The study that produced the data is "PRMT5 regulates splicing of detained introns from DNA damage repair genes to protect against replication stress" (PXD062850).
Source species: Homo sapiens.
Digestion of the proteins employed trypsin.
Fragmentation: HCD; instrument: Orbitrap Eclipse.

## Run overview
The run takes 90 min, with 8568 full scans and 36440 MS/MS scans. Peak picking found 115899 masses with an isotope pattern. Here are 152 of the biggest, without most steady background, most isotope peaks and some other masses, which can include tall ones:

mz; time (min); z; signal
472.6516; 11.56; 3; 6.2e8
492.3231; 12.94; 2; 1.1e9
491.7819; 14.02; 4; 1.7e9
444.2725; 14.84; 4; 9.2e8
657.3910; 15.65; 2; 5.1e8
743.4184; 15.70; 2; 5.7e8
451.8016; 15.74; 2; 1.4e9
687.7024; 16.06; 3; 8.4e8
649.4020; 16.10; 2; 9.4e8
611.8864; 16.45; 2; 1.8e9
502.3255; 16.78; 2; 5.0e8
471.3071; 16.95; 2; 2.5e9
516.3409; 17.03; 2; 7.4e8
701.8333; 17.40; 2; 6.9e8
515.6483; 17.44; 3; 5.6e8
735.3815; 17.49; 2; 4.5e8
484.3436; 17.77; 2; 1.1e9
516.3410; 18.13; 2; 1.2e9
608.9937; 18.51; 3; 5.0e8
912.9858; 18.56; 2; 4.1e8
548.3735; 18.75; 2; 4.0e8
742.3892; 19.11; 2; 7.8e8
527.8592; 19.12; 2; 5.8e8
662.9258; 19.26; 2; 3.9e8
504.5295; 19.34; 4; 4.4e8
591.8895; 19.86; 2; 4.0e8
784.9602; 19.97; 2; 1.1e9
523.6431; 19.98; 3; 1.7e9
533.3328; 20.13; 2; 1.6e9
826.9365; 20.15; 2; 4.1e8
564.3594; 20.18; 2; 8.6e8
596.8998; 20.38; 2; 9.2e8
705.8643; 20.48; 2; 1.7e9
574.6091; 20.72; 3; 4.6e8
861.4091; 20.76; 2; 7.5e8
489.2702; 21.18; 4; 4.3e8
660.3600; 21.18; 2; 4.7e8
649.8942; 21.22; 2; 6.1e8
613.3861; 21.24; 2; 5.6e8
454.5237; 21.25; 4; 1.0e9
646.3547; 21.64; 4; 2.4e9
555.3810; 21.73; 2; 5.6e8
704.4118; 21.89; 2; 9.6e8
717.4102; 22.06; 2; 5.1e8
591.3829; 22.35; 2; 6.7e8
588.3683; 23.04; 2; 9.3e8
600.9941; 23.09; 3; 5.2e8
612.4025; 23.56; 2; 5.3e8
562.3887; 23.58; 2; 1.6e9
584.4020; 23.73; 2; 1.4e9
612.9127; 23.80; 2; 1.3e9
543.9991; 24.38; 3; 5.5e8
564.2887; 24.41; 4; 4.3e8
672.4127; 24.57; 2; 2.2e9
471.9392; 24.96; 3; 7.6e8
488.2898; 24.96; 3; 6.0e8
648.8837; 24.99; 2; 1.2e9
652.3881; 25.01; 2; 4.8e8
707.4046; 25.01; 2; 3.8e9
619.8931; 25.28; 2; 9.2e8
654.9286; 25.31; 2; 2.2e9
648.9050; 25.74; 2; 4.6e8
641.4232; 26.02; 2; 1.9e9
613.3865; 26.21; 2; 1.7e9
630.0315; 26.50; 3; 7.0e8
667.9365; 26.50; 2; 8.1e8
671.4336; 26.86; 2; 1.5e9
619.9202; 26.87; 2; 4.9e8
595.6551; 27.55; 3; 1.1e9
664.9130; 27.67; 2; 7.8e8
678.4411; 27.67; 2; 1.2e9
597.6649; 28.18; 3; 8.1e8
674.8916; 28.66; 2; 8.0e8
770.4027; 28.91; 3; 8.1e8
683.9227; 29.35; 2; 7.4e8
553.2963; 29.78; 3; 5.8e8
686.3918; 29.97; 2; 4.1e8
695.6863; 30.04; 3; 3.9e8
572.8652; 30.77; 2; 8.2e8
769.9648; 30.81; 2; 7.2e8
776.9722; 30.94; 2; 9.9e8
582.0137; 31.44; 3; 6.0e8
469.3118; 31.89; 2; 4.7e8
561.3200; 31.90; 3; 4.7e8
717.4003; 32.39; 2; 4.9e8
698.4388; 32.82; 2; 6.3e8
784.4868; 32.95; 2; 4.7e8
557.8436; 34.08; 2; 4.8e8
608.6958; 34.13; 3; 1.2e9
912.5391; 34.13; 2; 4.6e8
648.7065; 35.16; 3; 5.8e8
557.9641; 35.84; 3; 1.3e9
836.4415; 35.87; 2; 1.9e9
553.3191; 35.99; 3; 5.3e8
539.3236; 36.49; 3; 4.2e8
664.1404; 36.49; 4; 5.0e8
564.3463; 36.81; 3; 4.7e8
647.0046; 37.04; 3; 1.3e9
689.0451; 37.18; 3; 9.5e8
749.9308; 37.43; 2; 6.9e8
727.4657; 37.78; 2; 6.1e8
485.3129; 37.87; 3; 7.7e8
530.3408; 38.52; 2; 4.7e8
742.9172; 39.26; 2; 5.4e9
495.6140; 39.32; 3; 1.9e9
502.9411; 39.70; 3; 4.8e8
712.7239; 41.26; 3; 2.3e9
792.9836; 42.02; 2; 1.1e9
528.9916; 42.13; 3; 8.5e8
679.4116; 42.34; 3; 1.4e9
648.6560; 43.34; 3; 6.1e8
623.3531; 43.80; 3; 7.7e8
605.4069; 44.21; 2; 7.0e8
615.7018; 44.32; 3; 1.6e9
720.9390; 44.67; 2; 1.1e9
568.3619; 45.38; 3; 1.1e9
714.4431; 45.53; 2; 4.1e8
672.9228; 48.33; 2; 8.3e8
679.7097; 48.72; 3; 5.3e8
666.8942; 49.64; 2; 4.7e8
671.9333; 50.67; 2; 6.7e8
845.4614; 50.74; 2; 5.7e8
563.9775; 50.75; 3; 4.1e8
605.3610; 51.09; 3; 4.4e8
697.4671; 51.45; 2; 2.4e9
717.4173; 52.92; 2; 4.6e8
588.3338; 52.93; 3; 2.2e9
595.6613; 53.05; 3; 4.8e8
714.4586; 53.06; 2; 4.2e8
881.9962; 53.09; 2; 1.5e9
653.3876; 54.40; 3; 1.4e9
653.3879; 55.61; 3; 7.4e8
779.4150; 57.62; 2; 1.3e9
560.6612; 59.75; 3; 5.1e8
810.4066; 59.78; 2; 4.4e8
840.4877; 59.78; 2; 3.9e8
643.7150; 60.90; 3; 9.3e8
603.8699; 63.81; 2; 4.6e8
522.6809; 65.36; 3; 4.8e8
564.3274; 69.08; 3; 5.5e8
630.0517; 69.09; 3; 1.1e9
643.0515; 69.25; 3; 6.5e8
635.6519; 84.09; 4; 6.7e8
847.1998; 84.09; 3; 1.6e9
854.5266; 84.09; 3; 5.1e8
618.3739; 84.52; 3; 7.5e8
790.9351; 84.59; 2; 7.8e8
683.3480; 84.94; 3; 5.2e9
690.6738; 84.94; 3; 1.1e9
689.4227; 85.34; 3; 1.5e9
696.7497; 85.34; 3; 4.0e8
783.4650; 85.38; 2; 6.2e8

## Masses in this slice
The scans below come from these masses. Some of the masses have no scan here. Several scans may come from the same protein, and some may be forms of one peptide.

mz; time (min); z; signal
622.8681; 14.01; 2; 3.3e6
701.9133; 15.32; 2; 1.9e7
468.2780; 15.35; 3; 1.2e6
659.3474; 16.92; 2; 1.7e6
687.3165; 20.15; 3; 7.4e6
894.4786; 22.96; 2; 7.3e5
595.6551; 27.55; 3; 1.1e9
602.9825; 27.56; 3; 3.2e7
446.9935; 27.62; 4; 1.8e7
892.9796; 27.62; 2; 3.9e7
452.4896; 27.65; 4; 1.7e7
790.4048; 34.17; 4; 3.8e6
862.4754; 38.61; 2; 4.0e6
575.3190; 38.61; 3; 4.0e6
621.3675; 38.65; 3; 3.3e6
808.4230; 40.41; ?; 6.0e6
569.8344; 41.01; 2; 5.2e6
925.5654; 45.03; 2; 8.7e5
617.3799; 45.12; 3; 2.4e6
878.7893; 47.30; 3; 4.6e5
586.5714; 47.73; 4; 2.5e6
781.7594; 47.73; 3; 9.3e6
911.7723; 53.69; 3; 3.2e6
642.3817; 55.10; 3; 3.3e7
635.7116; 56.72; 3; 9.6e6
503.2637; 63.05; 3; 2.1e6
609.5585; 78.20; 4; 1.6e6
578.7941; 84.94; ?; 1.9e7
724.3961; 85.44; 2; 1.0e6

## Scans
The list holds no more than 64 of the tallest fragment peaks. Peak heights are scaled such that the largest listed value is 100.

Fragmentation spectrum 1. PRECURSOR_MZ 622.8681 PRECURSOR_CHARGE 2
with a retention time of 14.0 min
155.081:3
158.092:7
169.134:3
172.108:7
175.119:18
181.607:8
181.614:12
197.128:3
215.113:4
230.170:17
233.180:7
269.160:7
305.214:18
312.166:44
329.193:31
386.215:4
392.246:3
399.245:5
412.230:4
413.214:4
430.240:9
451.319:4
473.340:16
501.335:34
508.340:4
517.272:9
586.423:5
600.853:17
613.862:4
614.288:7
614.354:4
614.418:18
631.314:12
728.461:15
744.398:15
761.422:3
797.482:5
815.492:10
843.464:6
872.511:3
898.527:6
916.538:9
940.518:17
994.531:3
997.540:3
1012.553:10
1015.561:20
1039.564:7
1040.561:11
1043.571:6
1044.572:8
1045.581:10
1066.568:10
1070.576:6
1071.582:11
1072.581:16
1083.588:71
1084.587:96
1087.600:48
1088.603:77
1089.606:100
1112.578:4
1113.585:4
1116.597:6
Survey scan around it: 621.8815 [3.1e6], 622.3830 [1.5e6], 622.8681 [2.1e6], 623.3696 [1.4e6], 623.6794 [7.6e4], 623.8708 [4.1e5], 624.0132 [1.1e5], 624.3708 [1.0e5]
Top candidate: [+304.2071]-PVINSTPGR
Assignment confidence: firm, 99%
Ions assigned: 175.119 y1 | 329.193 y3 | 430.240 y4 | 517.272 y5 | 631.314 y6 | 744.398 y7 | 843.464 y8 | 501.335 b2 | 614.418 b3 | 728.461 b4 | 815.492 b5 | 916.538 b6 | 158.092 y1-NH3 | 215.113 y2-NH3 | 312.166 y3-NH3 | 412.230 y4-H2O | 413.214 y4-NH3 | 614.288 y6-NH3 | 797.482 b5-H2O | 898.527 b6-H2O | 473.340 a2 | 586.423 a3 | 613.862 parent-H2O²⁺ | 614.354 parent-NH3²⁺ | 305.214 whole tag

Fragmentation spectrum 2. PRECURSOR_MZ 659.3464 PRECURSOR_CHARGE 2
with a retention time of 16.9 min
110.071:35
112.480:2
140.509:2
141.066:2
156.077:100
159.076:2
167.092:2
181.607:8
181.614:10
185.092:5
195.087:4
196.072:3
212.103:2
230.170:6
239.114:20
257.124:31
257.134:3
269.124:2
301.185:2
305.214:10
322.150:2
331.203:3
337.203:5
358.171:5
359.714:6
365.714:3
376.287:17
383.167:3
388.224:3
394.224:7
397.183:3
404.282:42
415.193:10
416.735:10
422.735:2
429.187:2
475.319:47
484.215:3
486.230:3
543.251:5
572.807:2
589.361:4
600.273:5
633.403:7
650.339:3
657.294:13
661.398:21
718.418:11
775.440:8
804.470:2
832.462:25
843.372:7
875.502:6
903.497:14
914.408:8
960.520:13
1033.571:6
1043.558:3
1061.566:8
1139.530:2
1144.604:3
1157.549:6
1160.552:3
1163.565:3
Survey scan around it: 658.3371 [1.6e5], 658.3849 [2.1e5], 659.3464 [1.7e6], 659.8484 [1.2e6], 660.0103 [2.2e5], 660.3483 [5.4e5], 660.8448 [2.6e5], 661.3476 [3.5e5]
Top candidate: [+304.2071]-AERGGGAGGPGGA
Assignment confidence: speculative, 35%
Competing matches: [+304.2071]-AERGGAGGGPGGA (speculative, 25%)
The order of two neighbouring residues is in doubt.
Ions assigned (top candidate): 358.171 y5 | 415.193 y6 | 486.230 y7 | 543.251 y8 | 600.273 y9 | 657.294 y10 | 661.398 b3 | 718.418 b4 | 775.440 b5 | 832.462 b6 | 416.735 b6²⁺ | 903.497 b7 | 960.520 b8 | 633.403 a3 | 804.470 a6 | 875.502 a7 | 650.339 parent-H2O²⁺ | 212.103 internal-GGP | 269.124 internal-GGPG | 305.214 whole tag

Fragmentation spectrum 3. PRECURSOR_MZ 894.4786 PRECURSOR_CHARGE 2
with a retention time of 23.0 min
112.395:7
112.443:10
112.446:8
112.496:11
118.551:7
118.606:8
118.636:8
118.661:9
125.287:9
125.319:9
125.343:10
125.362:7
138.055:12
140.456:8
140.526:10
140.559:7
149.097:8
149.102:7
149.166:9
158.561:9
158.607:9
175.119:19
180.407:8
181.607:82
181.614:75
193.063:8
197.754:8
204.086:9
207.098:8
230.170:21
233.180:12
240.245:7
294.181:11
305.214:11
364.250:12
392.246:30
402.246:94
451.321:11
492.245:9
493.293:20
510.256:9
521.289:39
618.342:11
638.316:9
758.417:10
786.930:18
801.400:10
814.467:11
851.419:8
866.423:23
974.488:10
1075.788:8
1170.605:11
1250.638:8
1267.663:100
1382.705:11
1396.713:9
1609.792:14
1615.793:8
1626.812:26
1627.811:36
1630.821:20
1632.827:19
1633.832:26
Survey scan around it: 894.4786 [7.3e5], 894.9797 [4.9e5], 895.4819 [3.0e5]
Top candidate: [+304.2071]-SEPPVSEQLDVAGR
Assignment confidence: firm, 99%
Ions assigned: 175.119 y1 | 402.246 y4 | 758.417 y7 | 974.488 y9 | 1170.605 y11 | 1267.663 y12 | 1396.713 y13 | 392.246 b1 | 521.289 b2 | 618.342 b3 | 814.467 b5 | 1250.638 y12-NH3 | 364.250 a1 | 493.293 a2 | 294.181 internal-PPV | 510.256 internal-PPVSE | 638.316 internal-PPVSEQ | 305.214 whole tag

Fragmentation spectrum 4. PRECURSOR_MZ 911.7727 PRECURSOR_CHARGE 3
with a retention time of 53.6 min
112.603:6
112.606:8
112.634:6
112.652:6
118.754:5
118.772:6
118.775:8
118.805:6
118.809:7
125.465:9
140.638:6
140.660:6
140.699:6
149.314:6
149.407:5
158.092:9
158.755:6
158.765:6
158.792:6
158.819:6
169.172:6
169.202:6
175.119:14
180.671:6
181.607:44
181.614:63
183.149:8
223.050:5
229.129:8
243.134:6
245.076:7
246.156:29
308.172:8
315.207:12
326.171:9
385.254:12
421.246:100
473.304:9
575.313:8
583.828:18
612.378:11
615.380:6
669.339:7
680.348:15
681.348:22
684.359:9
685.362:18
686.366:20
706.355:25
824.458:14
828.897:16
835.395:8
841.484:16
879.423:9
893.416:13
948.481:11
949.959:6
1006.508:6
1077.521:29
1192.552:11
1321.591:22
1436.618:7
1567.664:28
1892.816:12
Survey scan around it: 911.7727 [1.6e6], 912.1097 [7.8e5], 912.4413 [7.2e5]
Top candidate: [+304.2071]-PARPDPIDMDEDELEMLSEAR
Assignment confidence: firm, 99%
Ions assigned: 175.119 y1 | 246.156 y2 | 575.313 y5 | 706.355 y6 | 835.395 y7 | 948.481 y8 | 1077.521 y9 | 1192.552 y10 | 1321.591 y11 | 1436.618 y12 | 1567.664 y13 | 1892.816 y16 | 473.304 b2 | 315.207 b3²⁺ | 841.484 b5 | 421.246 b5²⁺ | 583.828 b8²⁺ | 828.897 b12²⁺ | 893.416 b13²⁺ | 949.959 b14²⁺ | 158.092 y1-NH3 | 229.129 y2-NH3 | 612.378 b3-NH3 | 824.458 b5-NH3 | 243.134 internal-EL | 245.076 internal-DE | 326.171 internal-DPI

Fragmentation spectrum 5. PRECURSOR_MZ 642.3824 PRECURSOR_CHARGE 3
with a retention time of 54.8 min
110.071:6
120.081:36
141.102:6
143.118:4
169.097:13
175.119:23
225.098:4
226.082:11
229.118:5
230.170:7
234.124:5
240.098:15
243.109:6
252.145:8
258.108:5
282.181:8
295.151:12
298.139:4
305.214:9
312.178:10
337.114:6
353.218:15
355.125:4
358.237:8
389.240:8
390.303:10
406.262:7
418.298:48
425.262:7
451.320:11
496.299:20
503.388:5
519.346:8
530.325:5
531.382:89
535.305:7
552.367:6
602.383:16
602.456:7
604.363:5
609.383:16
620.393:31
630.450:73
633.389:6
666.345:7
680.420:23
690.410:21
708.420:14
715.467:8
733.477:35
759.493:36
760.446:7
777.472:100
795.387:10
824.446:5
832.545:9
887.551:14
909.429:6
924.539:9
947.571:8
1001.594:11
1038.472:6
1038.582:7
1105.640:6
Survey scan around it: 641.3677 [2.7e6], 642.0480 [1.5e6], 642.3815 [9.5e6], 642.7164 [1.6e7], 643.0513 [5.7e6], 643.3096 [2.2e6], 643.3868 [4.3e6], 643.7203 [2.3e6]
Top candidate: [+304.2071]-LLVEQNFPAIAIHR
Assignment confidence: firm, 99%
Ions assigned: 175.119 y1 | 312.178 y2 | 425.262 y3 | 496.299 y4 | 609.383 y5 | 680.420 y6 | 777.472 y7 | 389.240 y7²⁺ | 924.539 y8 | 1038.582 y9 | 418.298 b1 | 531.382 b2 | 630.450 b3 | 759.493 b4 | 887.551 b5 | 1001.594 b6 | 295.151 y2-NH3 | 760.446 y7-NH3 | 390.303 a1 | 503.388 a2 | 602.456 a3 | 141.102 internal-PA-CO | 169.097 internal-PA | 229.118 internal-VE | 240.098 internal-EQ-H2O | 243.109 internal-QN | 258.108 internal-EQ | 282.181 internal-PAI | 353.218 internal-PAIA | 110.071 imm(H) | 120.081 imm(F) | 305.214 whole tag

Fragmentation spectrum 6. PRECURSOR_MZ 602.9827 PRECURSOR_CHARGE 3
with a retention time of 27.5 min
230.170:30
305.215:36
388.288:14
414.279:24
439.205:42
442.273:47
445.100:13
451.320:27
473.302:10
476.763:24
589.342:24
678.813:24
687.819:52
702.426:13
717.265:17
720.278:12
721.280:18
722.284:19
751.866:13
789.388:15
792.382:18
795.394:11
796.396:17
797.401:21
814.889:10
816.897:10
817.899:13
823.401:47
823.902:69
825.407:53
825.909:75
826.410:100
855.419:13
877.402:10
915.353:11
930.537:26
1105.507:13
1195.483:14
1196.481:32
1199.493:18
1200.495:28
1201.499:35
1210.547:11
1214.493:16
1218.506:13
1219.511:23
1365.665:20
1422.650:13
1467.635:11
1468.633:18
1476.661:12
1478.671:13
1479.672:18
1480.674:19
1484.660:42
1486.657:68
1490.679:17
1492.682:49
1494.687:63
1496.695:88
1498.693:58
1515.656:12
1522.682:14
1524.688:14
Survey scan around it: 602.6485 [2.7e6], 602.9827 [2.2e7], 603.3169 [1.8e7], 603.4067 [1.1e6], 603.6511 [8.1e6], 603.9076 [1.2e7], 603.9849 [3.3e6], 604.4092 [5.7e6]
Top candidate: [+304.2071]-HFILDEC[+57.0215]DK[+304.2071] plus a sodium ion in place of a proton (+21.982 Da), site not determined
Assignment confidence: good, 90%
Ions assigned: 451.320 y1 | 877.402 y4 | 439.205 y4²⁺ | 1105.507 y6 | 1365.665 y8 | 442.273 b1 | 589.342 b2 | 702.426 b3 | 930.537 b5 | 678.813 b8²⁺ | 414.279 a1 | 305.215 whole tag

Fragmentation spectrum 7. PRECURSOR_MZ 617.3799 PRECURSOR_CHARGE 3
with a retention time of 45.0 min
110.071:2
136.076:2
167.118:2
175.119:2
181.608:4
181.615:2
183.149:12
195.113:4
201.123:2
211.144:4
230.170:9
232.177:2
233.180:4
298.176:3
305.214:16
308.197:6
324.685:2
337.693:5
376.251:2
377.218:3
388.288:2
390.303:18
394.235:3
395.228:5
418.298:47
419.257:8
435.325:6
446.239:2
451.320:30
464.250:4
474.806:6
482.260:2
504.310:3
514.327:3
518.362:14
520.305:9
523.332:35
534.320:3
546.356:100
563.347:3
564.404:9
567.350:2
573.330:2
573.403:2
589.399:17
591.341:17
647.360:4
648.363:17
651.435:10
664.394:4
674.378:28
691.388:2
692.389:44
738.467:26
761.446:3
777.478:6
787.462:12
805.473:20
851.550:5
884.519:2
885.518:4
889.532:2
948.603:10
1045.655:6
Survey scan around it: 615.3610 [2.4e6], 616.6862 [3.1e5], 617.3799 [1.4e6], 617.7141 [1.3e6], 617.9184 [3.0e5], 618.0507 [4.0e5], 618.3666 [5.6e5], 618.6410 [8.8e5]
Top candidate: [+304.2071]-NTATIPPISSLK[+304.2071]
Assignment confidence: firm, 99%
Ions assigned: 451.320 y1 | 564.404 y2 | 651.435 y3 | 738.467 y4 | 851.550 y5 | 948.603 y6 | 474.806 y6²⁺ | 1045.655 y7 | 523.332 y7²⁺ | 419.257 b1 | 520.305 b2 | 591.341 b3 | 692.389 b4 | 805.473 b5 | 514.327 y7-H2O²⁺ | 573.330 b3-H2O | 674.378 b4-H2O | 787.462 b5-H2O | 884.519 b6-H2O | 563.347 a3 | 664.394 a4 | 777.478 a5 | 167.118 internal-PP-CO | 183.149 internal-IP-CO | 195.113 internal-PP | 201.123 internal-IS | 211.144 internal-IP | 298.176 internal-PIS | 308.197 internal-IPP | 395.228 internal-PPIS | 482.260 internal-PPISS | 305.214 whole tag

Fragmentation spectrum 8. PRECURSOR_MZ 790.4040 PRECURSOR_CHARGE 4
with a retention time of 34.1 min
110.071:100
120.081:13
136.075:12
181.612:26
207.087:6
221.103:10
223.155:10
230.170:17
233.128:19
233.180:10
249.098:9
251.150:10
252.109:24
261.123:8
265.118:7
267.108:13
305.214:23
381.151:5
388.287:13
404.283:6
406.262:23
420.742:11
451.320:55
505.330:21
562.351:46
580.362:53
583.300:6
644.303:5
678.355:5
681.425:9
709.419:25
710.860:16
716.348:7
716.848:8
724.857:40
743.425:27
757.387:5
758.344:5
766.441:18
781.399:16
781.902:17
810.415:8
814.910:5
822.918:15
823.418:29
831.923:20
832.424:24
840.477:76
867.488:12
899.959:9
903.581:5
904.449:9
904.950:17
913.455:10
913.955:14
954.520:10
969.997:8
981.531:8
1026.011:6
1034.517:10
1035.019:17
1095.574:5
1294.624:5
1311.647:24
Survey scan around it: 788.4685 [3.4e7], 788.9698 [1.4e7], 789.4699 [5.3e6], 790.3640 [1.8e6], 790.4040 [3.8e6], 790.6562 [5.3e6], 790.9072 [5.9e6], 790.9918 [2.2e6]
Top candidate: [+304.2071]-TVGFGTNNSEHITYLEHNPYEK[+304.2071]
Assignment confidence: firm, 99%
Ions assigned: 451.320 y1 | 580.362 y2 | 743.425 y3 | 840.477 y4 | 420.742 y4²⁺ | 954.520 y5 | 406.262 b1 | 505.330 b2 | 562.351 b3 | 709.419 b4 | 766.441 b5 | 867.488 b6 | 981.531 b7 | 1095.574 b8 | 1311.647 b10 | 724.857 b11²⁺ | 781.399 b12²⁺ | 831.923 b13²⁺ | 913.455 b14²⁺ | 969.997 b15²⁺ | 1034.517 b16²⁺ | 1294.624 b10-NH3 | 716.348 b11-NH3²⁺ | 822.918 b13-H2O²⁺ | 904.449 b14-H2O²⁺ | 1026.011 b16-NH3²⁺ | 681.425 a4 | 223.155 internal-HI-CO | 233.128 internal-PY-CO | 249.098 internal-EH-H2O | 251.150 internal-HI | 252.109 internal-HN | 261.123 internal-PY | 265.118 internal-TY | 267.108 internal-EH | 381.151 internal-EHN | 110.071 imm(H) | 120.081 imm(F) | 136.075 imm(Y) | 305.214 whole tag | 716.848 b11-NH3²⁺ iso1 | 781.902 b12²⁺ iso1 | 823.418 b13-H2O²⁺ iso1 | 832.424 b13²⁺ iso1 | 904.950 b14-H2O²⁺ iso1 | 913.955 b14²⁺ iso1 | 1035.019 b16²⁺ iso1

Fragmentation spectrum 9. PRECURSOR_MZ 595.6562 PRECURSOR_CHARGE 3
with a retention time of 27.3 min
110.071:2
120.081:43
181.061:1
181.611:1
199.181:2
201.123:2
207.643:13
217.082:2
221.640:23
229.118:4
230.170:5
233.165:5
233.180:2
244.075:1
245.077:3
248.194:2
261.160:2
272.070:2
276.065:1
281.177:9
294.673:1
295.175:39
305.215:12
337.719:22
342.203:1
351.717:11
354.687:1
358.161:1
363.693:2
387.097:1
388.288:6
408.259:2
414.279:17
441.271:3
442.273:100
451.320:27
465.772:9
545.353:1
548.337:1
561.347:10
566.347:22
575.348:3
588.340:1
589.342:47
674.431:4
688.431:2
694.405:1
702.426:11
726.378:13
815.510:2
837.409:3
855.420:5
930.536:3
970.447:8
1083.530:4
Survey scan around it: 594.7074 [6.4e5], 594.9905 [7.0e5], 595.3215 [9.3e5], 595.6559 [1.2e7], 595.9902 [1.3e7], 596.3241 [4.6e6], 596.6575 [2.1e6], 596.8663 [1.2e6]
Compared with scan 6, this peptide measures about 21.98 Da lighter. Recurring here: that scan's b1, b2, b3, b5 and y1. Shifted by that mass: that scan's y4 to 855.420, y6 to 1083.530.
Top candidate: [+304.2071]-HFILDEC[+57.0215]DK[+304.2071]
Assignment confidence: firm, 99%
Ions assigned: 451.320 y1 | 566.347 y2 | 726.378 y3 | 363.693 y3²⁺ | 855.420 y4 | 970.447 y5 | 1083.530 y6 | 442.273 b1 | 221.640 b1²⁺ | 589.342 b2 | 295.175 b2²⁺ | 702.426 b3 | 351.717 b3²⁺ | 815.510 b4 | 408.259 b4²⁺ | 930.536 b5 | 465.772 b5²⁺ | 548.337 y2-H2O | 354.687 y3-H2O²⁺ | 837.409 y4-H2O | 414.279 a1 | 561.347 a2 | 674.431 a3 | 201.123 internal-LD-CO | 217.082 internal-DE-CO | 229.118 internal-LD | 233.165 internal-FI-CO | 245.077 internal-DE | 261.160 internal-FI | 276.065 internal-C[+57.0215]D | 342.203 internal-ILD | 358.161 internal-LDE | 110.071 imm(H) | 120.081 imm(F) | 305.215 whole tag

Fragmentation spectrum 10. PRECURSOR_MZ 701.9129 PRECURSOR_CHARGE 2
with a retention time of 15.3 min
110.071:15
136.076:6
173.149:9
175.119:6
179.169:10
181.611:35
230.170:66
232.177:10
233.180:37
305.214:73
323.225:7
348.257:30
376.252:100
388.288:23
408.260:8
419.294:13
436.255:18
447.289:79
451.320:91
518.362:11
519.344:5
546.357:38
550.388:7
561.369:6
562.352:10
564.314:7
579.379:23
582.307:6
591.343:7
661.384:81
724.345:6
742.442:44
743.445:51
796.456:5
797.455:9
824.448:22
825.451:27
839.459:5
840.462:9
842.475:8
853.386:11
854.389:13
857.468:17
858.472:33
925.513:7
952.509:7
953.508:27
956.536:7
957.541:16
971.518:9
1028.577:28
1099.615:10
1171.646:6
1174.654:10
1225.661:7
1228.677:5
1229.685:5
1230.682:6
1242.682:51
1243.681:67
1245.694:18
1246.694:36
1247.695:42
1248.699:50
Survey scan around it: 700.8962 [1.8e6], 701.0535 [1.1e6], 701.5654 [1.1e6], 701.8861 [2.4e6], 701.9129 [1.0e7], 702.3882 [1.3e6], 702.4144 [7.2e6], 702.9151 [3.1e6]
Top candidate: [+304.2071]-AAVDYQK[+304.2071]
Assignment confidence: firm, 99%
Ions assigned: 451.320 y1 | 579.379 y2 | 742.442 y3 | 857.468 y4 | 956.536 y5 | 376.252 b1 | 447.289 b2 | 546.357 b3 | 661.384 b4 | 824.448 b5 | 952.509 b6 | 561.369 y2-H2O | 562.352 y2-NH3 | 839.459 y4-H2O | 348.257 a1 | 419.294 a2 | 518.362 a3 | 796.456 a5 | 136.076 imm(Y) | 305.214 whole tag

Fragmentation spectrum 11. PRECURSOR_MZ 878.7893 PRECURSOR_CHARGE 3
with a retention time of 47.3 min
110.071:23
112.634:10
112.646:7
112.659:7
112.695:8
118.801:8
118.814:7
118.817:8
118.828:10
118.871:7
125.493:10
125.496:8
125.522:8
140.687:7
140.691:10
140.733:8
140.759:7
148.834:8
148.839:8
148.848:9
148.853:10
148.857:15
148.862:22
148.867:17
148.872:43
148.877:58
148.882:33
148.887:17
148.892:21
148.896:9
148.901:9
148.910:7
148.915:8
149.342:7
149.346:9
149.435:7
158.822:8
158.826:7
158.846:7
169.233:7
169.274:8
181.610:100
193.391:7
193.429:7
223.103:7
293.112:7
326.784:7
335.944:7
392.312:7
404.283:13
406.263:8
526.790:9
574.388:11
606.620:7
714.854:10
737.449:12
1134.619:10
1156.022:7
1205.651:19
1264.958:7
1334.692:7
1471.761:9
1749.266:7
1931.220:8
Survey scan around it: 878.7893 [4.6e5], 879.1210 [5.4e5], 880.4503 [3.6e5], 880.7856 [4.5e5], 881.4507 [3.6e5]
Top candidate: [+304.2071]-VVAYHC[+57.0215]QHEAYEEALAVLAR isolated at M+1
Assignment confidence: good, 90%
Ions assigned: 1134.619 y10 | 1205.651 y11 | 1334.692 y12 | 1471.761 y13 | 404.283 b1 | 574.388 b3 | 737.449 b4 | 714.854 b9²⁺ | 110.071 imm(H)

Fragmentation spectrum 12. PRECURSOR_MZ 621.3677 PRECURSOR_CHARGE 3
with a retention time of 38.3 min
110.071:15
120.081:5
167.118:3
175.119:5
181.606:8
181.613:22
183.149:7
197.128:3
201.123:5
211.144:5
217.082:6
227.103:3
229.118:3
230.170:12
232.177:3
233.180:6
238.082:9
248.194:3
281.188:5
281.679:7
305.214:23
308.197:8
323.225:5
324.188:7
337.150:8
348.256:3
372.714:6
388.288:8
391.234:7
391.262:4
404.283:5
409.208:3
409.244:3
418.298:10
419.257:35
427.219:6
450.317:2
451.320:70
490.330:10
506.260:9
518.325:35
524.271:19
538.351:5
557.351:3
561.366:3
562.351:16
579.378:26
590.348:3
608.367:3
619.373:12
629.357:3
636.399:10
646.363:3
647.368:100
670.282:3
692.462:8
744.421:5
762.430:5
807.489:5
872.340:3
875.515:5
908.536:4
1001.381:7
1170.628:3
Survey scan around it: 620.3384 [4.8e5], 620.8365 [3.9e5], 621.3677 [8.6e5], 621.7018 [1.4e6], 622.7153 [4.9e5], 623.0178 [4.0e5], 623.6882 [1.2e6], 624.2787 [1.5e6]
Top candidate: [+304.2071]-NVEPPLTDLQK[+304.2071]
Assignment confidence: firm, 99%
Ions assigned: 451.320 y1 | 579.378 y2 | 692.462 y3 | 807.489 y4 | 908.536 y5 | 608.367 y8²⁺ | 419.257 b1 | 518.325 b2 | 647.368 b3 | 744.421 b4 | 1170.628 b8 | 561.366 y2-H2O | 562.351 y2-NH3 | 281.679 y2-NH3²⁺ | 629.357 b3-H2O | 391.262 a1 | 490.330 a2 | 619.373 a3 | 183.149 internal-PL-CO | 201.123 internal-VE-CO | 211.144 internal-PL | 217.082 internal-TD | 227.103 internal-EP | 229.118 internal-VE | 308.197 internal-PPL | 409.244 internal-PPLT | 427.219 internal-PLTD | 524.271 internal-PPLTD | 305.214 whole tag

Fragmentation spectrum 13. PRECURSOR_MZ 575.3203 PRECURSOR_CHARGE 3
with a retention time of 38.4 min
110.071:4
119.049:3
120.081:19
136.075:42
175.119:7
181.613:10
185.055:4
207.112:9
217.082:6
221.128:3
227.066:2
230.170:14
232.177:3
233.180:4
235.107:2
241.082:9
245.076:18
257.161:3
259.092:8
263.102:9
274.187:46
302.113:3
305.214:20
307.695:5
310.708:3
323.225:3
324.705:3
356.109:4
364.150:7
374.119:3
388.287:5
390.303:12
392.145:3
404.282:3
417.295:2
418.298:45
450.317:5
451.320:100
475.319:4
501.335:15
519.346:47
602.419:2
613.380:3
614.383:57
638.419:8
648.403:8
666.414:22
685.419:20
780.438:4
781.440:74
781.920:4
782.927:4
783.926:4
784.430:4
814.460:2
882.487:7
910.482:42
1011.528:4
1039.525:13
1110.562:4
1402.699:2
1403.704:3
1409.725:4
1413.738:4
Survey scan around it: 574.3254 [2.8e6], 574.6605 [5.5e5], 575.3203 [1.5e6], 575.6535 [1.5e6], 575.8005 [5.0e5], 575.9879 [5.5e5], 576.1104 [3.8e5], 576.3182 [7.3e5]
Top candidate: [+304.2071]-LTFDEEAYK[+304.2071]
Assignment confidence: firm, 99%
Ions assigned: 451.320 y1 | 614.383 y2 | 307.695 y2²⁺ | 685.419 y3 | 814.460 y4 | 418.298 b1 | 519.346 b2 | 666.414 b3 | 781.440 b4 | 910.482 b5 | 1039.525 b6 | 1110.562 b7 | 501.335 b2-H2O | 648.403 b3-H2O | 390.303 a1 | 638.419 a3 | 882.487 a5 | 1011.528 a6 | 207.112 internal-AY-CO | 217.082 internal-DE-CO | 227.066 internal-DE-H2O | 235.107 internal-AY | 241.082 internal-EE-H2O | 245.076 internal-DE | 259.092 internal-EE | 263.102 internal-FD | 356.109 internal-DEE-H2O | 364.150 internal-TFD | 374.119 internal-DEE | 392.145 internal-FDE | 120.081 imm(F) | 136.075 imm(Y) | 305.214 whole tag

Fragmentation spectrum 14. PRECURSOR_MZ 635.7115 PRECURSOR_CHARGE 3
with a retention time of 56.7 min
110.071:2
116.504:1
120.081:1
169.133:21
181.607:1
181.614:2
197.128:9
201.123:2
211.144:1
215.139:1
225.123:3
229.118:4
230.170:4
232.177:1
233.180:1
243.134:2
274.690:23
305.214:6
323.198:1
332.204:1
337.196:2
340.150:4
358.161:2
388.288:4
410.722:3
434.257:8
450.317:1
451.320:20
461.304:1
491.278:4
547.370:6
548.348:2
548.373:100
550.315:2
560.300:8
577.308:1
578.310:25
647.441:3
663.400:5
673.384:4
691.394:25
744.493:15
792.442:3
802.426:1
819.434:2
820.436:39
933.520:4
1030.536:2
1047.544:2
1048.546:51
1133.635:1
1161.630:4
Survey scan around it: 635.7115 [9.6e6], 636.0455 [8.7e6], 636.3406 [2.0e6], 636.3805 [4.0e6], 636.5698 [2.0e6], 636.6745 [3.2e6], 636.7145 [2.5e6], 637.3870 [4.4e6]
Top candidate: [+304.2071]-EGSIEIDIPVPK[+304.2071]
Assignment confidence: firm, 99%
Ions assigned: 451.320 y1 | 548.373 y2 | 274.690 y2²⁺ | 647.441 y3 | 744.493 y4 | 434.257 b1 | 491.278 b2 | 578.310 b3 | 691.394 b4 | 820.436 b5 | 933.520 b6 | 1048.546 b7 | 1161.630 b8 | 560.300 b3-H2O | 673.384 b4-H2O | 802.426 b5-H2O | 1030.536 b7-H2O | 550.315 a3 | 663.400 a4 | 792.442 a5 | 1133.635 a8 | 169.133 internal-PV-CO | 197.128 internal-PV | 201.123 internal-SI | 211.144 internal-IP | 215.139 internal-IE-CO | 225.123 internal-IE-H2O | 229.118 internal-ID | 243.134 internal-IE | 340.150 internal-EID-H2O | 358.161 internal-EID | 305.214 whole tag

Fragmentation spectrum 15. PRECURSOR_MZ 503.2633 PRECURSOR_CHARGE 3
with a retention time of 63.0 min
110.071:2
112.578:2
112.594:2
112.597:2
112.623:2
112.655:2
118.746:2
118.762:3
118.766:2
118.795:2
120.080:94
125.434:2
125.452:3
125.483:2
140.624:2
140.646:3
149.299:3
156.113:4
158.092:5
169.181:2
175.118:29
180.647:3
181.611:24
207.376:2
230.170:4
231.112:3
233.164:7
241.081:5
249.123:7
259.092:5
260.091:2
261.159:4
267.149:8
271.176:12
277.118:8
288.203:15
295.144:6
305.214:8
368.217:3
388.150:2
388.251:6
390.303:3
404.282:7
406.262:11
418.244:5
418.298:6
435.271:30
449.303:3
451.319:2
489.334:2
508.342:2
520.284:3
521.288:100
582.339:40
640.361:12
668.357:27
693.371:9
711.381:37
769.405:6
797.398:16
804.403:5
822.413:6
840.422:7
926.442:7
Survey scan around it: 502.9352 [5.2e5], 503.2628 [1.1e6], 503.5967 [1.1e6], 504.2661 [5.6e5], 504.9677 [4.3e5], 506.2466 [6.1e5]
Top candidate: [+304.2071]-TDFEEFFLR
Assignment confidence: firm, 99%
Ions assigned: 175.118 y1 | 288.203 y2 | 435.271 y3 | 582.339 y4 | 711.381 y5 | 840.422 y6 | 406.262 b1 | 521.288 b2 | 668.357 b3 | 797.398 b4 | 926.442 b5 | 158.092 y1-NH3 | 271.176 y2-NH3 | 418.244 y3-NH3 | 693.371 y5-H2O | 822.413 y6-H2O | 640.361 a3 | 769.405 a4 | 233.164 internal-FL-CO | 241.081 internal-EE-H2O | 249.123 internal-FE-CO | 259.092 internal-EE | 261.159 internal-FL | 267.149 internal-FF-CO | 277.118 internal-FE | 295.144 internal-FF | 120.080 imm(F) | 305.214 whole tag

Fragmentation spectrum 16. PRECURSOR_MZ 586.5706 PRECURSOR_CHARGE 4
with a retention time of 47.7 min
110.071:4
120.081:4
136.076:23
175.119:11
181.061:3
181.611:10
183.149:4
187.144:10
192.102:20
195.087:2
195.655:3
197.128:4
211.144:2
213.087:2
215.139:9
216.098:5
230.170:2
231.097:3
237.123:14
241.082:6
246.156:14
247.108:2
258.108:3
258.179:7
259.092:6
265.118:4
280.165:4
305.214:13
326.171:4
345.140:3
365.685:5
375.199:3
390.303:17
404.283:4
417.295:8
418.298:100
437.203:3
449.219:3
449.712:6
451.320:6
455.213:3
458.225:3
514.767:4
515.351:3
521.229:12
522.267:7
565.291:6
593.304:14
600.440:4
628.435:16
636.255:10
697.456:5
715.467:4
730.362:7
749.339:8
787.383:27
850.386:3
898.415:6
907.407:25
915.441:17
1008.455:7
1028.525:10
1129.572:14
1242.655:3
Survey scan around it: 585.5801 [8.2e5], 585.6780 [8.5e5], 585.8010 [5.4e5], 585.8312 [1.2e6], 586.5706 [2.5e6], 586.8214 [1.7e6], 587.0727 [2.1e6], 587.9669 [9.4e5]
Top candidate: [+304.2071]-IPLSQEEITLQGHAFEAR
Assignment confidence: firm, 99%
Ions assigned: 175.119 y1 | 246.156 y2 | 375.199 y3 | 522.267 y4 | 593.304 y5 | 730.362 y6 | 365.685 y6²⁺ | 787.383 y7 | 915.441 y8 | 458.225 y8²⁺ | 1028.525 y9 | 514.767 y9²⁺ | 1129.572 y10 | 565.291 y10²⁺ | 1242.655 y11 | 418.298 b1 | 515.351 b2 | 628.435 b3 | 715.467 b4 | 898.415 y8-NH3 | 449.219 y8-H2O²⁺ | 449.712 y8-NH3²⁺ | 697.456 b4-H2O | 390.303 a1 | 600.440 a3 | 183.149 internal-PL-CO | 187.144 internal-IT-CO | 195.087 internal-GH | 197.128 internal-IT-H2O | 211.144 internal-PL | 215.139 internal-IT | 216.098 internal-SQ | 231.097 internal-EE-CO | 241.082 internal-EE-H2O | 258.108 internal-QE | 259.092 internal-EE | 345.140 internal-SQE | 110.071 imm(H) | 120.081 imm(F) | 305.214 whole tag

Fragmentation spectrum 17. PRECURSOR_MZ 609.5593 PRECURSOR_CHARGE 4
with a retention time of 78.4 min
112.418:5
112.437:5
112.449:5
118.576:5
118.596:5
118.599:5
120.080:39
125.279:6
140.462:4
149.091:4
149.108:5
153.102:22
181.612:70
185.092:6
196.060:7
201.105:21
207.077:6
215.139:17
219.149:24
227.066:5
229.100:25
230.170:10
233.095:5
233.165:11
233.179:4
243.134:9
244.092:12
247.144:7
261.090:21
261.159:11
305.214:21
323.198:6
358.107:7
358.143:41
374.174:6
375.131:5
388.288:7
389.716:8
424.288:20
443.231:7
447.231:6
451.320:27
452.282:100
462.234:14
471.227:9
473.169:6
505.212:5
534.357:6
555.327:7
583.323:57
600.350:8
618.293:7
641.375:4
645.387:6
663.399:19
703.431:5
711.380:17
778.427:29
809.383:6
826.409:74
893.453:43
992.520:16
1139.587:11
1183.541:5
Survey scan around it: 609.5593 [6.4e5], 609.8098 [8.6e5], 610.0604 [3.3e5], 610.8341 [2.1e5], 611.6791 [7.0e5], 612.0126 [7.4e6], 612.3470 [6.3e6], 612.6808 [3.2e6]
Top candidate: [+304.2071]-FMQDPMEIFVDDET[-18.0106]K[+304.2071]
Assignment confidence: good, 85%
Ions assigned: 451.320 y1 | 534.357 y2 | 663.399 y3 | 778.427 y4 | 389.716 y4²⁺ | 893.453 y5 | 447.231 y5²⁺ | 992.520 y6 | 1139.587 y7 | 452.282 b1 | 583.323 b2 | 711.380 b3 | 826.409 b4 | 1183.541 b7 | 645.387 y3-H2O | 323.198 y3-H2O²⁺ | 809.383 b4-NH3 | 424.288 a1 | 555.327 a2 | 201.105 internal-PM-CO | 215.139 internal-EI-CO | 219.149 internal-FV-CO | 229.100 internal-PM | 233.095 internal-ME-CO | 233.165 internal-IF-CO | 243.134 internal-EI | 244.092 internal-QD | 247.144 internal-FV | 261.090 internal-ME | 261.159 internal-IF | 358.143 internal-PME | 374.174 internal-MEI | 375.131 internal-MQD | 471.227 internal-PMEI | 473.169 internal-DPME | 618.293 internal-PMEIF | 120.080 imm(F) | 305.214 whole tag

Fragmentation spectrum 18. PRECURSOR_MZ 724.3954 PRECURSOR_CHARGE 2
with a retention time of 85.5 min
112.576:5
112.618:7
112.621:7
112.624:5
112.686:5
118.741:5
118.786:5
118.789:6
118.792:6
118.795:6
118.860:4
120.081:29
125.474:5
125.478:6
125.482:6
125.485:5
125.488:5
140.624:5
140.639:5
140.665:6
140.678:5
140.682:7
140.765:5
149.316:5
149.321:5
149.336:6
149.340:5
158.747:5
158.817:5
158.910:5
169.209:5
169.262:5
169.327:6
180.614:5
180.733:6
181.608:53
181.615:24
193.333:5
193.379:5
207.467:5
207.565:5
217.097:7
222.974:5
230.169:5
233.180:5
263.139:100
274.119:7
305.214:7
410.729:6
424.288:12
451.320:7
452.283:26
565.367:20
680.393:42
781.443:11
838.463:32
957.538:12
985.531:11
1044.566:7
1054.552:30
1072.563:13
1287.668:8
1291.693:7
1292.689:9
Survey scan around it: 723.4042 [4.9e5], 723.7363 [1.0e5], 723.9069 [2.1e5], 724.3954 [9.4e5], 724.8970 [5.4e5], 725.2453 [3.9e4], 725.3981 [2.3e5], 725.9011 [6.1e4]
Top candidate: [+304.2071]-FIDTGFSLPF
Assignment confidence: firm, 99%
Ions assigned: 263.139 y2 | 452.283 b1 | 565.367 b2 | 680.393 b3 | 781.443 b4 | 838.463 b5 | 985.531 b6 | 1072.563 b7 | 1054.552 b7-H2O | 424.288 a1 | 957.538 a6 | 1044.566 a7 | 120.081 imm(F) | 305.214 whole tag

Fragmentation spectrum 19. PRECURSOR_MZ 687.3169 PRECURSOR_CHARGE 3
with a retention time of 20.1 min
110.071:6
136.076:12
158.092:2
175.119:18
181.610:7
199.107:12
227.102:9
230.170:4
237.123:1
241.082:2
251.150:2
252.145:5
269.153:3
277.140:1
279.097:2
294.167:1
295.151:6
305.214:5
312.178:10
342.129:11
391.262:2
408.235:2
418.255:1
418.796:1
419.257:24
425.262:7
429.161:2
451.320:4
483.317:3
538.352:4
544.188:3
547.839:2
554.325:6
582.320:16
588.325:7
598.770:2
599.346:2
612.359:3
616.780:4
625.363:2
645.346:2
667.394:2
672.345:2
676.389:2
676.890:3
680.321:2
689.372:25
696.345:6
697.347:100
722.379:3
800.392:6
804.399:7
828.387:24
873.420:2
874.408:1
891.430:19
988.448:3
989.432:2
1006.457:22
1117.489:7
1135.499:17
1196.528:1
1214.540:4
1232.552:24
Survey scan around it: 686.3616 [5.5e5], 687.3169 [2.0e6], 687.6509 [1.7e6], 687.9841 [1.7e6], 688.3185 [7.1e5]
Top candidate: [+304.2071]-NYDMPEDSDTYLHR
Assignment confidence: firm, 99%
Ions assigned: 175.119 y1 | 312.178 y2 | 425.262 y3 | 588.325 y4 | 689.372 y5 | 804.399 y6 | 891.430 y7 | 1006.457 y8 | 1135.499 y9 | 1232.552 y10 | 616.780 y10²⁺ | 419.257 b1 | 582.320 b2 | 697.347 b3 | 828.387 b4 | 158.092 y1-NH3 | 294.167 y2-H2O | 295.151 y2-NH3 | 408.235 y3-NH3 | 672.345 y5-NH3 | 873.420 y7-H2O | 874.408 y7-NH3 | 988.448 y8-H2O | 989.432 y8-NH3 | 1117.489 y9-H2O | 1214.540 y10-H2O | 680.321 b3-NH3 | 391.262 a1 | 554.325 a2 | 800.392 a4 | 199.107 internal-PE-CO | 227.102 internal-PE | 251.150 internal-LH | 279.097 internal-YD | 342.129 internal-PED | 429.161 internal-PEDS | 544.188 internal-PEDSD | 110.071 imm(H) | 136.076 imm(Y) | 305.214 whole tag

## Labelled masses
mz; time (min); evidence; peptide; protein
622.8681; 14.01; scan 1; [+304.2071]-PVINSTPGR; CDC5L
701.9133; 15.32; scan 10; [+304.2071]-AAVDYQK[+304.2071]; MAT2A
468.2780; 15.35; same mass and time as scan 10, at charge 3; [+304.2071]-AAVDYQK[+304.2071]; MAT2A
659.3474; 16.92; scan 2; [+304.2071]-AERGGGAGGPGGA (only a guess); -
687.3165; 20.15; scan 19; [+304.2071]-NYDMPEDSDTYLHR; DDX39B (or a close relative)
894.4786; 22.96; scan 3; [+304.2071]-SEPPVSEQLDVAGR; PACS1
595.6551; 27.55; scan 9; [+304.2071]-HFILDEC[+57.0215]DK[+304.2071]; DDX39B
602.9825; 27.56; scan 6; [+304.2071]-HFILDEC[+57.0215]DK[+304.2071] with a sodium ion in place of a proton (+21.982 Da); the site is not settled; DDX39B
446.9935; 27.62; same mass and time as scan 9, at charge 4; [+304.2071]-HFILDEC[+57.0215]DK[+304.2071]; DDX39B
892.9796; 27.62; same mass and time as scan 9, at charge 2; [+304.2071]-HFILDEC[+57.0215]DK[+304.2071]; DDX39B
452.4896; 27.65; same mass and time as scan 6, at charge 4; [+304.2071]-HFILDEC[+57.0215]DK[+304.2071] + a sodium ion in place of a proton (+21.982 Da) (site open); DDX39B
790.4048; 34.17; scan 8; [+304.2071]-TVGFGTNNSEHITYLEHNPYEK[+304.2071]; CDC5L
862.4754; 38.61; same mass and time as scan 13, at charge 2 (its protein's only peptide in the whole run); [+304.2071]-LTFDEEAYK[+304.2071]; HTATIP2 (rests on one peptide)
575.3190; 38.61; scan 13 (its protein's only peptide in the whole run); [+304.2071]-LTFDEEAYK[+304.2071]; HTATIP2 (rests on one peptide)
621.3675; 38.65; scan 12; [+304.2071]-NVEPPLTDLQK[+304.2071]; CDC5L
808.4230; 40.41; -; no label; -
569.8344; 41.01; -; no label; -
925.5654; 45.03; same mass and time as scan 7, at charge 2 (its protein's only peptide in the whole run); [+304.2071]-NTATIPPISSLK[+304.2071]; MMS22L (rests on one peptide)
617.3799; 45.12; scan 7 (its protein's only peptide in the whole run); [+304.2071]-NTATIPPISSLK[+304.2071]; MMS22L (rests on one peptide)
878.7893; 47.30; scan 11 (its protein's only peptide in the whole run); [+304.2071]-VVAYHC[+57.0215]QHEAYEEALAVLAR isolated at M+1; VPS18 (rests on one peptide)
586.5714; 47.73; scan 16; [+304.2071]-IPLSQEEITLQGHAFEAR; MCCC1
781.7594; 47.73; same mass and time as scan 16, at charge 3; [+304.2071]-IPLSQEEITLQGHAFEAR; MCCC1
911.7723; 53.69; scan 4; [+304.2071]-PARPDPIDMDEDELEMLSEAR; CDC5L
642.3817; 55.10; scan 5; [+304.2071]-LLVEQNFPAIAIHR; DDX39B (or a close relative)
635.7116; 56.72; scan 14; [+304.2071]-EGSIEIDIPVPK[+304.2071]; MCCC1
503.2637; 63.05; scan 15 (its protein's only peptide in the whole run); [+304.2071]-TDFEEFFLR; UQCC1 (rests on one peptide)
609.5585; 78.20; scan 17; [+304.2071]-FMQDPMEIFVDDET[-18.0106]K[+304.2071]; DDX39B
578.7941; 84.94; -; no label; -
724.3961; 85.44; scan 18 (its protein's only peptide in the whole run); [+304.2071]-FIDTGFSLPF; ITCH (or a close relative) (rests on one peptide)

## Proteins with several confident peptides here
- Scans 1, 4, 8 and 12: 4 peptides of Cell division cycle 5-like protein (CDC5L, Q99459). These scans cover residues 136-156, 433-441, 560-570 and 602-623 of its 802 residues.
- Scans 5, 6, 9, 17 and 19: 4 peptides of Spliceosome RNA helicase DDX39B (DDX39B, Q13838). These scans cover residues 192-200, 242-256, 306-319 and 361-374 of its 428 residues. 2 of the peptides could also come from a close relative.
- Scans 14 and 16: 2 peptides of Methylcrotonoyl-CoA carboxylase subunit alpha, mitochondrial (MCCC1, Q96RQ3). These scans cover residues 368-385 and 624-635 of its 725 residues.